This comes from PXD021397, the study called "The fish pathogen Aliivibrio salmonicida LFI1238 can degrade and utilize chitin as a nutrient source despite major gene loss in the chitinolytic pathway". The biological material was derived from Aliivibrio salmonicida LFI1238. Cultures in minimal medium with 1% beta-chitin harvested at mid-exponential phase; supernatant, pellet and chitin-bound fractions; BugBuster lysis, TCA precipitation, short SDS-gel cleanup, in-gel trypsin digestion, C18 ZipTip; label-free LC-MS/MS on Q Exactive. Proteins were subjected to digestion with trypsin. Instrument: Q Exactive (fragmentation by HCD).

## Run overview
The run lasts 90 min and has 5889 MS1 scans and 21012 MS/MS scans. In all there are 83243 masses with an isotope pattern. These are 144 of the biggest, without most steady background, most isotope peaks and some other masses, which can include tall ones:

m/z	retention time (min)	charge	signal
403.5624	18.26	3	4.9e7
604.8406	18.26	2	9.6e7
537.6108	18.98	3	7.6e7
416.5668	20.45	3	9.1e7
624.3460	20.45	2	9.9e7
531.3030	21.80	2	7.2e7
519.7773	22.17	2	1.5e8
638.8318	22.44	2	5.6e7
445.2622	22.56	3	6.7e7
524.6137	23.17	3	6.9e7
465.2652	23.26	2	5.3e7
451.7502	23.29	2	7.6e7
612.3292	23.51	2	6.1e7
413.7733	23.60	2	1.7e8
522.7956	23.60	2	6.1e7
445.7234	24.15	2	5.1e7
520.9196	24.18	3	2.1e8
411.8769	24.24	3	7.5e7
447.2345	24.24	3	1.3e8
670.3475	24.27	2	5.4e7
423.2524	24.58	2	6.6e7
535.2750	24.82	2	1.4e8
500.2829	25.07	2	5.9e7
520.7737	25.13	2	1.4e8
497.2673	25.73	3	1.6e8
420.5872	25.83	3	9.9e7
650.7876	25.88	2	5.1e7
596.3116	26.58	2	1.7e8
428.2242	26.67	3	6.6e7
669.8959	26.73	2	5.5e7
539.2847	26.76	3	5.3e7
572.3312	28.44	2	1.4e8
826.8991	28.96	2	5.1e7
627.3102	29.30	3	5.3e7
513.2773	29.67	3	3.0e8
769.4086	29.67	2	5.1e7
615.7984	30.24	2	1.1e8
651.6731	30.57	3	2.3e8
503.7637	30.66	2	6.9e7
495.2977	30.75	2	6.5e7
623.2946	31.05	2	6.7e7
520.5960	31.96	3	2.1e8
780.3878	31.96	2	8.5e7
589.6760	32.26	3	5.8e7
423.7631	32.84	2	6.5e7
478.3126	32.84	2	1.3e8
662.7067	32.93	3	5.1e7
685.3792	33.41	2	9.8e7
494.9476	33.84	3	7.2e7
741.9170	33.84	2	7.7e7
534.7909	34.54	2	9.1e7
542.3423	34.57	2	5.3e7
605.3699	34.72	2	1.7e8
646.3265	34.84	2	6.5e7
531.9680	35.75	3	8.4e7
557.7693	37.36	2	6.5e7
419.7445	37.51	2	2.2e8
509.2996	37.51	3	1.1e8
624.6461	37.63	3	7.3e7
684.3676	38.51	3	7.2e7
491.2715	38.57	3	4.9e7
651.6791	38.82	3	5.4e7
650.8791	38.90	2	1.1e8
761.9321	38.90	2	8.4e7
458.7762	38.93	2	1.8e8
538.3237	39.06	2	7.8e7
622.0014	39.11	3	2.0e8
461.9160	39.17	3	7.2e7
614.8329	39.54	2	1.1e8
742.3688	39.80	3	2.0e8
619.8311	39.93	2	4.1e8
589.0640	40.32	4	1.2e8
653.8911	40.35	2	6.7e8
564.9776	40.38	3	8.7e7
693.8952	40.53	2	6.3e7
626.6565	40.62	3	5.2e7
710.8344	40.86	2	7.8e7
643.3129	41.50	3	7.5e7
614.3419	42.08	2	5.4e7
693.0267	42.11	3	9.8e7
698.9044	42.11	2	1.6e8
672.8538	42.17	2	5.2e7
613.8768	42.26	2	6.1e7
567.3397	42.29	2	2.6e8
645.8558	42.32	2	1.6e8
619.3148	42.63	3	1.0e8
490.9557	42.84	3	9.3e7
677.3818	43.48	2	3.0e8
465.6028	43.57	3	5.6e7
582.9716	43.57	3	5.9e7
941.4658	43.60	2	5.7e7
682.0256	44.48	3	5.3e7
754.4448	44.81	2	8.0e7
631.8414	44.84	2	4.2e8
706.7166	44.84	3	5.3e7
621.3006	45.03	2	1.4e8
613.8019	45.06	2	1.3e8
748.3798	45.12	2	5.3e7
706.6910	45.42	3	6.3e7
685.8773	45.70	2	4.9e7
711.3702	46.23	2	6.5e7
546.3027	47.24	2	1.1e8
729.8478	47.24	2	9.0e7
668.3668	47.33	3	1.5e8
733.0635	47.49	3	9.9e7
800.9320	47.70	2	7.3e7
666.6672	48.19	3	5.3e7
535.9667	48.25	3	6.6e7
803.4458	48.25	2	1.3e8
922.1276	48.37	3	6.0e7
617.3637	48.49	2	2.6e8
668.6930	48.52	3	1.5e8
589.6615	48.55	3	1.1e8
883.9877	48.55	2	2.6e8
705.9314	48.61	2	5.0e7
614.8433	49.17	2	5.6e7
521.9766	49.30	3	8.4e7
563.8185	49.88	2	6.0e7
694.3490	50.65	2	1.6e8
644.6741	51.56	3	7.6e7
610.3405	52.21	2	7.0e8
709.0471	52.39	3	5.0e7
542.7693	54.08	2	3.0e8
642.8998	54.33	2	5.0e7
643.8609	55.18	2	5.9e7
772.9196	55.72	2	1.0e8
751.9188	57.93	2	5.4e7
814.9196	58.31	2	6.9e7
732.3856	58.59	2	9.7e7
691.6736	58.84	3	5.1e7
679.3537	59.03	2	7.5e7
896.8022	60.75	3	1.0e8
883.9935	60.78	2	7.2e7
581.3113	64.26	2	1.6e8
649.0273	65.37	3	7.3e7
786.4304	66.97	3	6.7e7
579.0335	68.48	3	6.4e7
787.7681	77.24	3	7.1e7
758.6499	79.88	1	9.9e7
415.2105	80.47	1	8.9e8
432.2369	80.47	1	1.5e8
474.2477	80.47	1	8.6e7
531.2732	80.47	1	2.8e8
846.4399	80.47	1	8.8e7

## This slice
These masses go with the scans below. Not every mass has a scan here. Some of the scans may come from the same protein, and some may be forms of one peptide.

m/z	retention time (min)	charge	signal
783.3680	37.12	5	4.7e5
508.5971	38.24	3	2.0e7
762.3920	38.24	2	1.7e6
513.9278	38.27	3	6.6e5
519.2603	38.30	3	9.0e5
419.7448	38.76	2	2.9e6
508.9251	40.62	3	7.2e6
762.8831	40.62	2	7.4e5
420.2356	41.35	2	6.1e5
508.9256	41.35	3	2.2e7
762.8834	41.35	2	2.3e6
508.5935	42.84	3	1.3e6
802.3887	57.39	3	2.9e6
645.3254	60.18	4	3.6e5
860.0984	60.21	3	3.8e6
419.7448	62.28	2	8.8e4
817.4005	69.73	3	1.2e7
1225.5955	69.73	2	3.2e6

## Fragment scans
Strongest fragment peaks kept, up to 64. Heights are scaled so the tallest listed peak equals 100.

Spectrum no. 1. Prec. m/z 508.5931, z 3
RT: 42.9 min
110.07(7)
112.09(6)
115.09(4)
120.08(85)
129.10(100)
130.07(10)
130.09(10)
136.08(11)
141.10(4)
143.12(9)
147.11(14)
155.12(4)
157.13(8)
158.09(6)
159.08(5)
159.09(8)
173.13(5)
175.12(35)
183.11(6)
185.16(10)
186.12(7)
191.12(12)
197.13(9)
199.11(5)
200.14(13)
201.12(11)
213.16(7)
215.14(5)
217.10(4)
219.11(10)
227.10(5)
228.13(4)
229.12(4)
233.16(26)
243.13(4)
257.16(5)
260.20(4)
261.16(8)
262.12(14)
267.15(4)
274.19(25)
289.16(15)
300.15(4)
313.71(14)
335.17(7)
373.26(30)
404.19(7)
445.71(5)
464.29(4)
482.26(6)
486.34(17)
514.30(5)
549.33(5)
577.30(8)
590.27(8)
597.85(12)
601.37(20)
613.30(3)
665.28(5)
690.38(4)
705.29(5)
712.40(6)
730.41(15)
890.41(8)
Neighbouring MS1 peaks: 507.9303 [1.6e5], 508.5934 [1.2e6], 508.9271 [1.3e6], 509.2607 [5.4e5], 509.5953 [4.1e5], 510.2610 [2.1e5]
Matched peaks:
imm(R-NH3) 112.09
imm(F) 120.08
y1-NH3 158.09
imm(W) 159.09
y1 175.12
a2 233.16
b2 261.16
y3 289.16
Assignment: LFFNIGKDWNGGR
Match confidence: 75%
Protein: Extracellular protein (VSAL_II0252, B6EQM9), if the peptide is right

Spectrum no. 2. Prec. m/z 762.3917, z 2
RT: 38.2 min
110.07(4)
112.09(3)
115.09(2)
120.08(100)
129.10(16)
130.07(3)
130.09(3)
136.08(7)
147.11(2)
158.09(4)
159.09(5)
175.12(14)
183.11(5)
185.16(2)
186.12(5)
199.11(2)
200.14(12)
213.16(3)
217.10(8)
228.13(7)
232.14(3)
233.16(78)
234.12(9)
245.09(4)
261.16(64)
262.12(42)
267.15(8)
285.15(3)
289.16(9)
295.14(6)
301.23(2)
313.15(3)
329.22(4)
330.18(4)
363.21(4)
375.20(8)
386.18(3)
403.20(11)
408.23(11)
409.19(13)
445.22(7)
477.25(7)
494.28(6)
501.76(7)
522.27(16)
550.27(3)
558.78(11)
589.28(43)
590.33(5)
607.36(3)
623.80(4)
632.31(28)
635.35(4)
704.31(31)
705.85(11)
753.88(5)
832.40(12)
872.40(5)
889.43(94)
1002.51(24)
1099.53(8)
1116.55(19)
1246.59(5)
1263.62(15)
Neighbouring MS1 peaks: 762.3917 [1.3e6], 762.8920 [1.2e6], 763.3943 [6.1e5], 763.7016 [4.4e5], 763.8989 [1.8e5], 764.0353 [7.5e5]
Matched peaks:
imm(R-NH3) 112.09
imm(F) 120.08
y1-NH3 158.09
imm(W) 159.09
y1 175.12
internal GK 186.12
internal NI-CO 200.14
internal NI 228.13
y2 232.14
a2 233.16
internal FN-CO 234.12
b2 261.16
internal FN 262.12
internal FF-CO 267.15
internal NIG 285.15
y3 289.16
internal FF 295.14
internal FNI 375.20
y4-NH3 386.18
y4 403.20
b3 408.23
internal FFN 409.19
y8++ 445.22
a4 494.28
y9++ 501.76
b4 522.27
y10-NH3++ 550.27
y10++ 558.78
y5 589.28
a5 607.36
y11-NH3++ 623.80
y11++ 632.31
b5 635.35
y6 704.31
y12++ 705.85
parent-NH3++ 753.88
y7 832.40
y8-NH3 872.40
y8 889.43
y9 1002.51
y10-NH3 1099.53
y10 1116.55
y11-NH3 1246.59
y11 1263.62
Assignment: LFFNIGKDWNGGR
Match confidence: 99%
Protein: Extracellular protein (VSAL_II0252, B6EQM9)

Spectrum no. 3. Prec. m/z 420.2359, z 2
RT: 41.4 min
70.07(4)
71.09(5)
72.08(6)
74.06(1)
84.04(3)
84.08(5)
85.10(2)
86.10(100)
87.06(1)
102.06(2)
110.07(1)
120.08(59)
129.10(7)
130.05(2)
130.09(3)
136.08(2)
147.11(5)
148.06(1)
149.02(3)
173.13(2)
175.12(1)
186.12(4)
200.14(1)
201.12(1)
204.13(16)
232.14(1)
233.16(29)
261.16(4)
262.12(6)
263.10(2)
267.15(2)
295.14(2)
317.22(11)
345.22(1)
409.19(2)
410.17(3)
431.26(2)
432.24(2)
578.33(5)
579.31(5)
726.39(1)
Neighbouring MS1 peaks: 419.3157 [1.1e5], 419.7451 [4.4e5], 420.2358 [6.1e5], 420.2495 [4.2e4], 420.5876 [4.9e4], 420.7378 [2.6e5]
Compared with scan 2, this peptide measures about 684.31 Da lighter. The peaks in common include that scan's b2. Moved by the same mass: scan 2's y10 to 432.24 (y4 here), y11 to 579.31 (y5 here).
Matched peaks:
imm(K-NH3) 84.08
imm(L/I) 86.10
imm(F) 120.08
y1-H2O 129.10
y1-NH3 130.09
y1 147.11
y2-H2O 186.12
y2 204.13
a2 233.16
b2 261.16
internal FN[+0.9840] 263.10
internal FF-CO 267.15
internal FF 295.14
y3 317.22
internal FFN[+0.9840] 410.17
y4 432.24
y5 579.31
y6 726.39
Assignment: LFFN[+0.9840]IGK
Match confidence: 98%
Protein: Extracellular protein (VSAL_II0252, B6EQM9)

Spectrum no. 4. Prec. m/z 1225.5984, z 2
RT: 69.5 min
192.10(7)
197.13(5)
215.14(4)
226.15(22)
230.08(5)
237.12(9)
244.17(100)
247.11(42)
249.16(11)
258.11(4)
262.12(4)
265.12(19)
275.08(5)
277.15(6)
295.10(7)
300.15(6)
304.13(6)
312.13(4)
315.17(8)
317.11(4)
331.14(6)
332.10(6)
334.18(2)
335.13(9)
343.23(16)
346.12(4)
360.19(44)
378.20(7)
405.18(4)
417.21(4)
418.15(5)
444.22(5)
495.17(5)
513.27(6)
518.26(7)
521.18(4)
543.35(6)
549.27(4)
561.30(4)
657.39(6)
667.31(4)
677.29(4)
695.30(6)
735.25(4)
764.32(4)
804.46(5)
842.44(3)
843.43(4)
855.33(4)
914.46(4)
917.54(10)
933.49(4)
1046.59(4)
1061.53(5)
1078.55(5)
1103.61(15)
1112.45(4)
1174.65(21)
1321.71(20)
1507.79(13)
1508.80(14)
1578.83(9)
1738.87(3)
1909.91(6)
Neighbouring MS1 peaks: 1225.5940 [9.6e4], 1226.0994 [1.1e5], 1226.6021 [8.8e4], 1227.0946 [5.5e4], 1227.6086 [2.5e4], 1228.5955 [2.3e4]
Matched peaks:
internal VP 197.13
internal TL 215.14
y2-H2O 226.15
a2 237.12
y2 244.17
b2-H2O 247.11
internal LY-CO 249.16
internal AGE 258.11
internal FN 262.12
b2 265.12
internal NC[+57.0215] 275.08
internal LY 277.15
internal GEL 300.15
internal NSL 315.17
internal GNC[+57.0215] 332.10
internal LYG 334.18
internal YGN 335.13
y3 343.23
internal NC[+57.0215]A 346.12
b3-H2O 360.19
b3 378.20
internal FAGE 405.18
internal C[+57.0215]AW 418.15
internal YGNC[+57.0215] 495.17
y5 543.35
y6 657.39
b6-NH3 695.30
y7 804.46
b7-NH3 855.33
y8 917.54
y9 1046.59
y10 1103.61
b9-NH3 1112.45
y11 1174.65
y12 1321.71
y13 1507.79
y13 isotope 1508.80
y14 1578.83
y15 1738.87
y17 1909.91
Assignment: YTLYGNC[+57.0215]AWFAGELFNSLVPK
Match confidence: 99%
Protein: Extracellular protein (VSAL_II0252, B6EQM9)

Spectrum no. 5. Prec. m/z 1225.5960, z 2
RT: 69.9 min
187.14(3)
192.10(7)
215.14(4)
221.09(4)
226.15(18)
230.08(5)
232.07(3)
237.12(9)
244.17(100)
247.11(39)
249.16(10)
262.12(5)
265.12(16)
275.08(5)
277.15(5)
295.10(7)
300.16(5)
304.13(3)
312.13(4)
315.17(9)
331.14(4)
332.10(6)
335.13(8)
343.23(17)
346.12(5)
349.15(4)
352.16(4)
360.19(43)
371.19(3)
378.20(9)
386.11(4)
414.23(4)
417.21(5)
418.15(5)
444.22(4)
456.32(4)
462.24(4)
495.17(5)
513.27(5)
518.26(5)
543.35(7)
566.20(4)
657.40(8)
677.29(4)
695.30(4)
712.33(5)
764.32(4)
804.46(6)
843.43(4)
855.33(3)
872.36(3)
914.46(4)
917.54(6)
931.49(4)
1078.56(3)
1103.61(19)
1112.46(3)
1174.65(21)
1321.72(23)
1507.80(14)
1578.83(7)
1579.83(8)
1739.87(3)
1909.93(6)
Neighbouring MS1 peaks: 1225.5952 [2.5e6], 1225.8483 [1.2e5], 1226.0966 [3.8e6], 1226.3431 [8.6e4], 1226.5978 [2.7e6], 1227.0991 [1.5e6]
Same precursor as scan 4 and at about the same time. The peaks in common include that scan's y7, y8, y10, y11, y12, y13, y14 and y17.
Matched peaks:
internal TL-CO 187.14
internal TL 215.14
internal YG 221.09
y2-H2O 226.15
internal C[+57.0215]A 232.07
a2 237.12
y2 244.17
b2-H2O 247.11
internal LY-CO 249.16
internal FN 262.12
b2 265.12
internal NC[+57.0215] 275.08
internal LY 277.15
internal GEL 300.16
internal NSL 315.17
internal FNS-H2O 331.14
internal GNC[+57.0215] 332.10
internal YGN 335.13
y3 343.23
internal NC[+57.0215]A 346.12
internal FNS 349.15
b3-H2O 360.19
internal AGEL 371.19
b3 378.20
internal NSLV 414.23
internal C[+57.0215]AW 418.15
y4 456.32
internal LFNS 462.24
internal YGNC[+57.0215] 495.17
y5 543.35
y6 657.40
b6-NH3 695.30
b6 712.33
y7 804.46
b7-NH3 855.33
b7 872.36
y8 917.54
y10 1103.61
b9-NH3 1112.46
y11 1174.65
y12 1321.72
y13 1507.80
y14 1578.83
y14 isotope 1579.83
y17 1909.93
Assignment: YTLYGNC[+57.0215]AWFAGELFNSLVPK
Match confidence: 99%
Protein: Extracellular protein (VSAL_II0252, B6EQM9)

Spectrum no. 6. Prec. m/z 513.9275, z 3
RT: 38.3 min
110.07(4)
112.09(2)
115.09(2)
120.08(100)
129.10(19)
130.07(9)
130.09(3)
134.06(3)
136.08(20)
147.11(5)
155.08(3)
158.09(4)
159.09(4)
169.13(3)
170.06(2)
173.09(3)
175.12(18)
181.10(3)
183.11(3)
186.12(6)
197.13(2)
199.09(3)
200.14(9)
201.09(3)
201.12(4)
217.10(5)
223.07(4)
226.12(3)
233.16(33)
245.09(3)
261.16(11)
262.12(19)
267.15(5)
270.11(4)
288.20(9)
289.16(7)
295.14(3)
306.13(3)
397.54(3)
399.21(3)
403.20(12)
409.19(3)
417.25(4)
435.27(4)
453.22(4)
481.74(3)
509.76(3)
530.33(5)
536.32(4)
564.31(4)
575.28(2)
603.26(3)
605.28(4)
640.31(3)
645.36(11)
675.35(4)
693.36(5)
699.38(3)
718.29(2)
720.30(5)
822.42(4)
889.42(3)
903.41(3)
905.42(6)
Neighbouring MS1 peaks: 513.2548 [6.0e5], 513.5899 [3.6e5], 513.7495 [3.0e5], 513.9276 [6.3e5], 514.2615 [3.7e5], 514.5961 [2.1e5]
Compared with scan 2, the neutral mass is about 15.99 Da heavier. The peaks in common include that scan's b2, y1, y3 and y4. Shifted by that mass, divided by the ion's charge: scan 2's y5 to 605.28, y6 to 720.30, y8 to 905.42, y8++ to 453.22, y9++ to 509.76.
Matched peaks:
imm(R-NH3) 112.09
imm(F) 120.08
y1-NH3 158.09
imm(W) 159.09
y1 175.12
internal GK 186.12
a2 233.16
b2 261.16
internal FN 262.12
internal FF-CO 267.15
y3 289.16
internal FF 295.14
y4 403.20
internal FFN 409.19
y8++ 453.22
y9++ 509.76
y5 605.28
y11++ 640.31
b6-NH3 675.35
y6 720.30
y8 905.42
Assignment: LFFNIGKDW[+15.9949]NGGR
Match confidence: 75%
Protein: Extracellular protein (VSAL_II0252, B6EQM9), if the peptide is right

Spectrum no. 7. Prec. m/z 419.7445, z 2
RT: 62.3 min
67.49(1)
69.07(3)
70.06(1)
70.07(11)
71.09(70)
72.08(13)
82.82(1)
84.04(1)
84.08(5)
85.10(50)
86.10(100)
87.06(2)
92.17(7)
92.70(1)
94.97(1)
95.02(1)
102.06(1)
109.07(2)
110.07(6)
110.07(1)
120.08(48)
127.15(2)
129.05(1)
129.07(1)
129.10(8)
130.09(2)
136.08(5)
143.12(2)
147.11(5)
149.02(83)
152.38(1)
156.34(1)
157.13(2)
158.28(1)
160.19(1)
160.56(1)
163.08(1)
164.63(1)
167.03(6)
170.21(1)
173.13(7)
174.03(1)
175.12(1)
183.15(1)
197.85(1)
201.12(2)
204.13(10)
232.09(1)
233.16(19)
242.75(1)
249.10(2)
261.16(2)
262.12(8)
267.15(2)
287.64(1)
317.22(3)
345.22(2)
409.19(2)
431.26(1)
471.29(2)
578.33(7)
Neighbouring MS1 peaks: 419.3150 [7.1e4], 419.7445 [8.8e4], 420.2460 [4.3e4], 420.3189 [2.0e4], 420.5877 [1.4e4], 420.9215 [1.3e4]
Compared with scan 3, the neutral mass is about 0.98 Da lighter. Shared peaks include scan 3's b2, y1, y2 and y3. Shifted by that mass: scan 3's y4 to 431.26, y5 to 578.33.
Matched peaks:
imm(K-NH3) 84.08
imm(L/I) 86.10
imm(N) 87.06
imm(F) 120.08
y1-H2O 129.10
y1-NH3 130.09
y1 147.11
y2 204.13
a2 233.16
b2 261.16
y3 317.22
internal FFN 409.19
y4 431.26
y5 578.33
Assignment: LFFNIGK
Match confidence: 99%
Protein: Extracellular protein (VSAL_II0252, B6EQM9)

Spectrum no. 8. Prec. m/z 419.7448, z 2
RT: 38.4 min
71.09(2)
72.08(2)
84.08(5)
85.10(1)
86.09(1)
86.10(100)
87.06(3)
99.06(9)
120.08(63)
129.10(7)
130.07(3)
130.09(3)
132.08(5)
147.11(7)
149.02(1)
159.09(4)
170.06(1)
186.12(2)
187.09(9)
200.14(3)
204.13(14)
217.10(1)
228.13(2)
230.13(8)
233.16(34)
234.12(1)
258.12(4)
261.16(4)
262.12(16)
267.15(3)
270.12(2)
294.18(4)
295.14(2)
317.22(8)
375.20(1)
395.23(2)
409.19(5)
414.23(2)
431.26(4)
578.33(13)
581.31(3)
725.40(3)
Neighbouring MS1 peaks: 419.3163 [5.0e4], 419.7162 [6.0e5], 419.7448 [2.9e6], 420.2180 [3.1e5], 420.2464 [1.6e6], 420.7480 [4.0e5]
The same precursor as scan 7, but 24 min earlier. Shared peaks include that scan's b2, y1, y2, y3, y4 and y5.
Matched peaks:
imm(K-NH3) 84.08
imm(L/I) 86.10
imm(N) 87.06
imm(F) 120.08
y1-H2O 129.10
y1-NH3 130.09
y1 147.11
y2-H2O 186.12
internal NI-CO 200.14
y2 204.13
internal NI 228.13
a2 233.16
internal FN-CO 234.12
b2 261.16
internal FN 262.12
internal FF-CO 267.15
internal FF 295.14
y3 317.22
internal FNI 375.20
internal FFN 409.19
y4-NH3 414.23
y4 431.26
y5 578.33
y6 725.40
Assignment: LFFNIGK
Match confidence: 99%
Protein: Extracellular protein (VSAL_II0252, B6EQM9)

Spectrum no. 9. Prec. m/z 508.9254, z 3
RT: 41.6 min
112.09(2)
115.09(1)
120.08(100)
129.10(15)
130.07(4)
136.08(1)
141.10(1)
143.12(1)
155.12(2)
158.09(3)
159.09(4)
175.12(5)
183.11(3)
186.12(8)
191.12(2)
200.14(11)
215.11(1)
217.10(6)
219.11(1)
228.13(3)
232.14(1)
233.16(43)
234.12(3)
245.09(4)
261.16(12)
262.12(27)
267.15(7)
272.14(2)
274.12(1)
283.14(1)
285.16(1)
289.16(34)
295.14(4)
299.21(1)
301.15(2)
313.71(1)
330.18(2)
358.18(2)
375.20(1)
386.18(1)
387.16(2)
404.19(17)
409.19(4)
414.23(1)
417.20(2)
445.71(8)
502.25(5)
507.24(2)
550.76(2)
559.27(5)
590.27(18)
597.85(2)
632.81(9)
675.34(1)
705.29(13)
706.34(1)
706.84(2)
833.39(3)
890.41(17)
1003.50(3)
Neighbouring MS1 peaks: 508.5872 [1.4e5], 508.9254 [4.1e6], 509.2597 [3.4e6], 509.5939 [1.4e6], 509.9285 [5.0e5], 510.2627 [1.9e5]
Against scan 2, this peptide measures about 0.99 Da heavier. Shared peaks include scan 2's b2, y1, y2 and y3. Moved by the same mass: scan 2's y4 to 404.19, y5 to 590.27, y6 to 705.29, y7 to 833.39, y8 to 890.41.
Matched peaks:
imm(R-NH3) 112.09
imm(F) 120.08
y1-NH3 158.09
imm(W) 159.09
y1 175.12
internal GK 186.12
internal NI-CO 200.14
y2-NH3 215.11
internal NI 228.13
y2 232.14
a2 233.16
internal FN-CO 234.12
b2 261.16
internal FN 262.12
internal FF-CO 267.15
y3-NH3 272.14
internal NIG 285.16
y3 289.16
internal FF 295.14
internal IGK 299.21
internal GKD 301.15
internal FNI 375.20
y4-H2O 386.18
y4-NH3 387.16
y4 404.19
internal FFN 409.19
internal IGKD 414.23
y7++ 417.20
y8++ 445.71
y9++ 502.25
y10-NH3++ 550.76
y10++ 559.27
y5 590.27
y11++ 632.81
b6-NH3 675.34
y6 705.29
y12++ 706.34
y12++ isotope 706.84
y7 833.39
y8 890.41
y9 1003.50
Assignment: LFFNIGKDWN[+0.9840]GGR
Match confidence: 99%
Protein: Extracellular protein (VSAL_II0252, B6EQM9)

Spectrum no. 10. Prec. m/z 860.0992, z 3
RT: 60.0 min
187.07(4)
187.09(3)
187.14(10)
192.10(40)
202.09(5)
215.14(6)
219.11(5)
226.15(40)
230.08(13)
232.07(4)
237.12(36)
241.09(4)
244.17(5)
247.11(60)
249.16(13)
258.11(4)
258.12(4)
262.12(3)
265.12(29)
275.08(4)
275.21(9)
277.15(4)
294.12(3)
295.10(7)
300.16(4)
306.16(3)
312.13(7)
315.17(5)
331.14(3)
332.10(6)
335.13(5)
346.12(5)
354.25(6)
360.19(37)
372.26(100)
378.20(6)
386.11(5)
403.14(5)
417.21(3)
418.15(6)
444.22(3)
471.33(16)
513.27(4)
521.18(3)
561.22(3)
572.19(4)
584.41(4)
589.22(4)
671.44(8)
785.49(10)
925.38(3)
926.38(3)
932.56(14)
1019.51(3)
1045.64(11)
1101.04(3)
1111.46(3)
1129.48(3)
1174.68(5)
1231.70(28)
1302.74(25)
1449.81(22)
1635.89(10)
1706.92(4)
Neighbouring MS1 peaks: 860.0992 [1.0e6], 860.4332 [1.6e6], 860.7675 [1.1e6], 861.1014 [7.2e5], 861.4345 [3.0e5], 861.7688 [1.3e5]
Compared with scan 4, this peptide measures about 128.09 Da heavier. Recurring here: scan 4's b2 and b3. Moved by the same mass: that scan's y2 to 372.26 (y3 here), y3 to 471.33 (y4 here), y5 to 671.44 (y6 here), y6 to 785.49 (y7 here), y7 to 932.56 (y8 here).
Matched peaks:
internal GE 187.07
internal TL-CO 187.14
internal TL 215.14
internal FA 219.11
internal PK 226.15
internal C[+57.0215]A 232.07
a2 237.12
b2-H2O 247.11
internal LY-CO 249.16
internal AGE 258.11
internal AW 258.12
internal FN 262.12
b2 265.12
internal NC[+57.0215] 275.08
y2 275.21
internal LY 277.15
internal GEL 300.16
internal NSL 315.17
internal GNC[+57.0215] 332.10
internal YGN 335.13
internal NC[+57.0215]A 346.12
y3-H2O 354.25
b3-H2O 360.19
y3 372.26
b3 378.20
internal GNC[+57.0215]A 403.14
internal C[+57.0215]AW 418.15
y4 471.33
y5 584.41
y6 671.44
y7 785.49
b8-H2O 925.38
b8-NH3 926.38
y8 932.56
y18++ 1019.51
y9 1045.64
y19++ 1101.04
b9-H2O 1111.46
b9 1129.48
y10 1174.68
y11 1231.70
y12 1302.74
y13 1449.81
y14 1635.89
y15 1706.92
Assignment: YTLYGNC[+57.0215]AWFAGELFNSLVPKK
Match confidence: 99%
Protein: Extracellular protein (VSAL_II0252, B6EQM9)

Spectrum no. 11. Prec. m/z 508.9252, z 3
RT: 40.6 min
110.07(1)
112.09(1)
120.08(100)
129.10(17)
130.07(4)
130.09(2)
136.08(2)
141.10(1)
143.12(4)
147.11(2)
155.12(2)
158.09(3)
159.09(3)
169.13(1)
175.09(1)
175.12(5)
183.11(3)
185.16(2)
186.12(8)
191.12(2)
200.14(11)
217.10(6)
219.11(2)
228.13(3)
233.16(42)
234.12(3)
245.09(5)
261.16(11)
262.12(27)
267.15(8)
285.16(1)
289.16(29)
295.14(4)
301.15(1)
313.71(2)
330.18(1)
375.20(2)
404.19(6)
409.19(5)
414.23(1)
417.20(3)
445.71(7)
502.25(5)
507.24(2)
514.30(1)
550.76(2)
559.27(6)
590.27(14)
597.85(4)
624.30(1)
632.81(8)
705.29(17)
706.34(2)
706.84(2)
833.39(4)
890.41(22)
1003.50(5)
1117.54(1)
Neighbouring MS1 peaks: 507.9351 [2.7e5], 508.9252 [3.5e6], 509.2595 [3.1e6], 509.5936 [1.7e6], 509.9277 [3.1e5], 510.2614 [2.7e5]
The same precursor as scan 9. The peaks in common include that scan's y7++, y8, y8++, y9, y9++, y10++, y11++ and y12++.
Matched peaks:
imm(R-NH3) 112.09
imm(F) 120.08
y1-NH3 158.09
imm(W) 159.09
y1 175.12
internal GK 186.12
internal NI-CO 200.14
internal NI 228.13
a2 233.16
internal FN-CO 234.12
b2 261.16
internal FN 262.12
internal FF-CO 267.15
internal NIG 285.16
y3 289.16
internal FF 295.14
internal GKD 301.15
internal FNI 375.20
y4 404.19
internal FFN 409.19
internal IGKD 414.23
y7++ 417.20
y8++ 445.71
y9++ 502.25
y10-NH3++ 550.76
y10++ 559.27
y5 590.27
y11-NH3++ 624.30
y11++ 632.81
y6 705.29
y12++ 706.34
y12++ isotope 706.84
y7 833.39
y8 890.41
y9 1003.50
y10 1117.54
Assignment: LFFNIGKDWN[+0.9840]GGR
Match confidence: 99%
Protein: Extracellular protein (VSAL_II0252, B6EQM9)

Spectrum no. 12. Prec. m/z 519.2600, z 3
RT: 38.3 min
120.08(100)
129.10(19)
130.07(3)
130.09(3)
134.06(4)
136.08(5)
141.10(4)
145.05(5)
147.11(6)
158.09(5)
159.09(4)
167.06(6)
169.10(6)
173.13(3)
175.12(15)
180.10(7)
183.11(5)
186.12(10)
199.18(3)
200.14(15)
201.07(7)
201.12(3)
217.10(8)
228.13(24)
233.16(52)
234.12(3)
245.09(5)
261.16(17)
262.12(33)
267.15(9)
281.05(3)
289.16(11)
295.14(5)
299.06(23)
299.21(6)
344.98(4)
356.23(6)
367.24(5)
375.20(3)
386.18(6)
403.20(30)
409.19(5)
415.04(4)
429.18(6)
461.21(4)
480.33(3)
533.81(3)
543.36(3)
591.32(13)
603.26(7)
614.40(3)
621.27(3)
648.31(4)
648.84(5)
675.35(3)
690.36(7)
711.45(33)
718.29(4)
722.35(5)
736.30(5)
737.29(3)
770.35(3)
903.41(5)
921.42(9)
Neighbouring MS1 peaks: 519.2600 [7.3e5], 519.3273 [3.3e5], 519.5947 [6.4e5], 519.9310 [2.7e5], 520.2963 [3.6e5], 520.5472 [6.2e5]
Compared with scan 2, the neutral mass is about 31.99 Da heavier. Recurring here: scan 2's b2, y1, y3 and y4. Moved by the same mass, divided by the ion's charge: scan 2's y5 to 621.27, y6 to 736.30, y8 to 921.42, y8++ to 461.21, y11++ to 648.31.
Matched peaks:
imm(F) 120.08
y1-NH3 158.09
imm(W) 159.09
y1 175.12
internal GK 186.12
internal NI-CO 200.14
internal NI 228.13
a2 233.16
internal FN-CO 234.12
b2 261.16
internal FN 262.12
internal FF-CO 267.15
y3 289.16
internal FF 295.14
internal IGK 299.21
internal FNI 375.20
y4-NH3 386.18
y4 403.20
internal FFN 409.19
y8++ 461.21
y5 621.27
y11++ 648.31
b6-NH3 675.35
y6-H2O 718.29
y6 736.30
y8-H2O 903.41
y8 921.42
Assignment: LFFNIGKDW[+31.9898]NGGR
Match confidence: 90%
Protein: Extracellular protein (VSAL_II0252, B6EQM9)

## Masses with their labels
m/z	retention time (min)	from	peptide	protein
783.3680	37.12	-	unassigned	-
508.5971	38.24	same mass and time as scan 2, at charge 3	LFFNIGKDWNGGR	Extracellular protein (B6EQM9)
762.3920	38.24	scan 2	LFFNIGKDWNGGR	Extracellular protein (B6EQM9)
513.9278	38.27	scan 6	LFFNIGKDW[+15.9949]NGGR (uncertain)	Extracellular protein (B6EQM9), if the peptide is right
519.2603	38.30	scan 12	LFFNIGKDW[+31.9898]NGGR	Extracellular protein (B6EQM9)
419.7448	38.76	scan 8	LFFNIGK	Extracellular protein (B6EQM9)
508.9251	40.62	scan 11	LFFNIGKDWN[+0.9840]GGR	Extracellular protein (B6EQM9)
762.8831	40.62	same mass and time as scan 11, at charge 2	LFFNIGKDWN[+0.9840]GGR	Extracellular protein (B6EQM9)
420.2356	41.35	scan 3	LFFN[+0.9840]IGK	Extracellular protein (B6EQM9)
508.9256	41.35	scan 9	LFFNIGKDWN[+0.9840]GGR	Extracellular protein (B6EQM9)
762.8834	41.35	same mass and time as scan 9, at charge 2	LFFNIGKDWN[+0.9840]GGR	Extracellular protein (B6EQM9)
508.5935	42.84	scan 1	LFFNIGKDWNGGR (uncertain)	Extracellular protein (B6EQM9), if the peptide is right
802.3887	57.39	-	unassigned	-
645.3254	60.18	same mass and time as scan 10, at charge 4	YTLYGNC[+57.0215]AWFAGELFNSLVPKK	Extracellular protein (B6EQM9)
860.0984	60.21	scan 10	YTLYGNC[+57.0215]AWFAGELFNSLVPKK	Extracellular protein (B6EQM9)
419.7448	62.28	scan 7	LFFNIGK	Extracellular protein (B6EQM9)
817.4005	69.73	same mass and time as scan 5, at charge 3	YTLYGNC[+57.0215]AWFAGELFNSLVPK	Extracellular protein (B6EQM9)
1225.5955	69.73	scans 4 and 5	YTLYGNC[+57.0215]AWFAGELFNSLVPK	Extracellular protein (B6EQM9)

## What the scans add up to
- Scans 2, 3, 4, 5, 7, 8, 9, 10, 11 and 12: 4 peptides of Extracellular protein (VSAL_II0252, B6EQM9). These scans cover residues 161-195 of its 434 residues. Scans 1 and 6 may belong here too.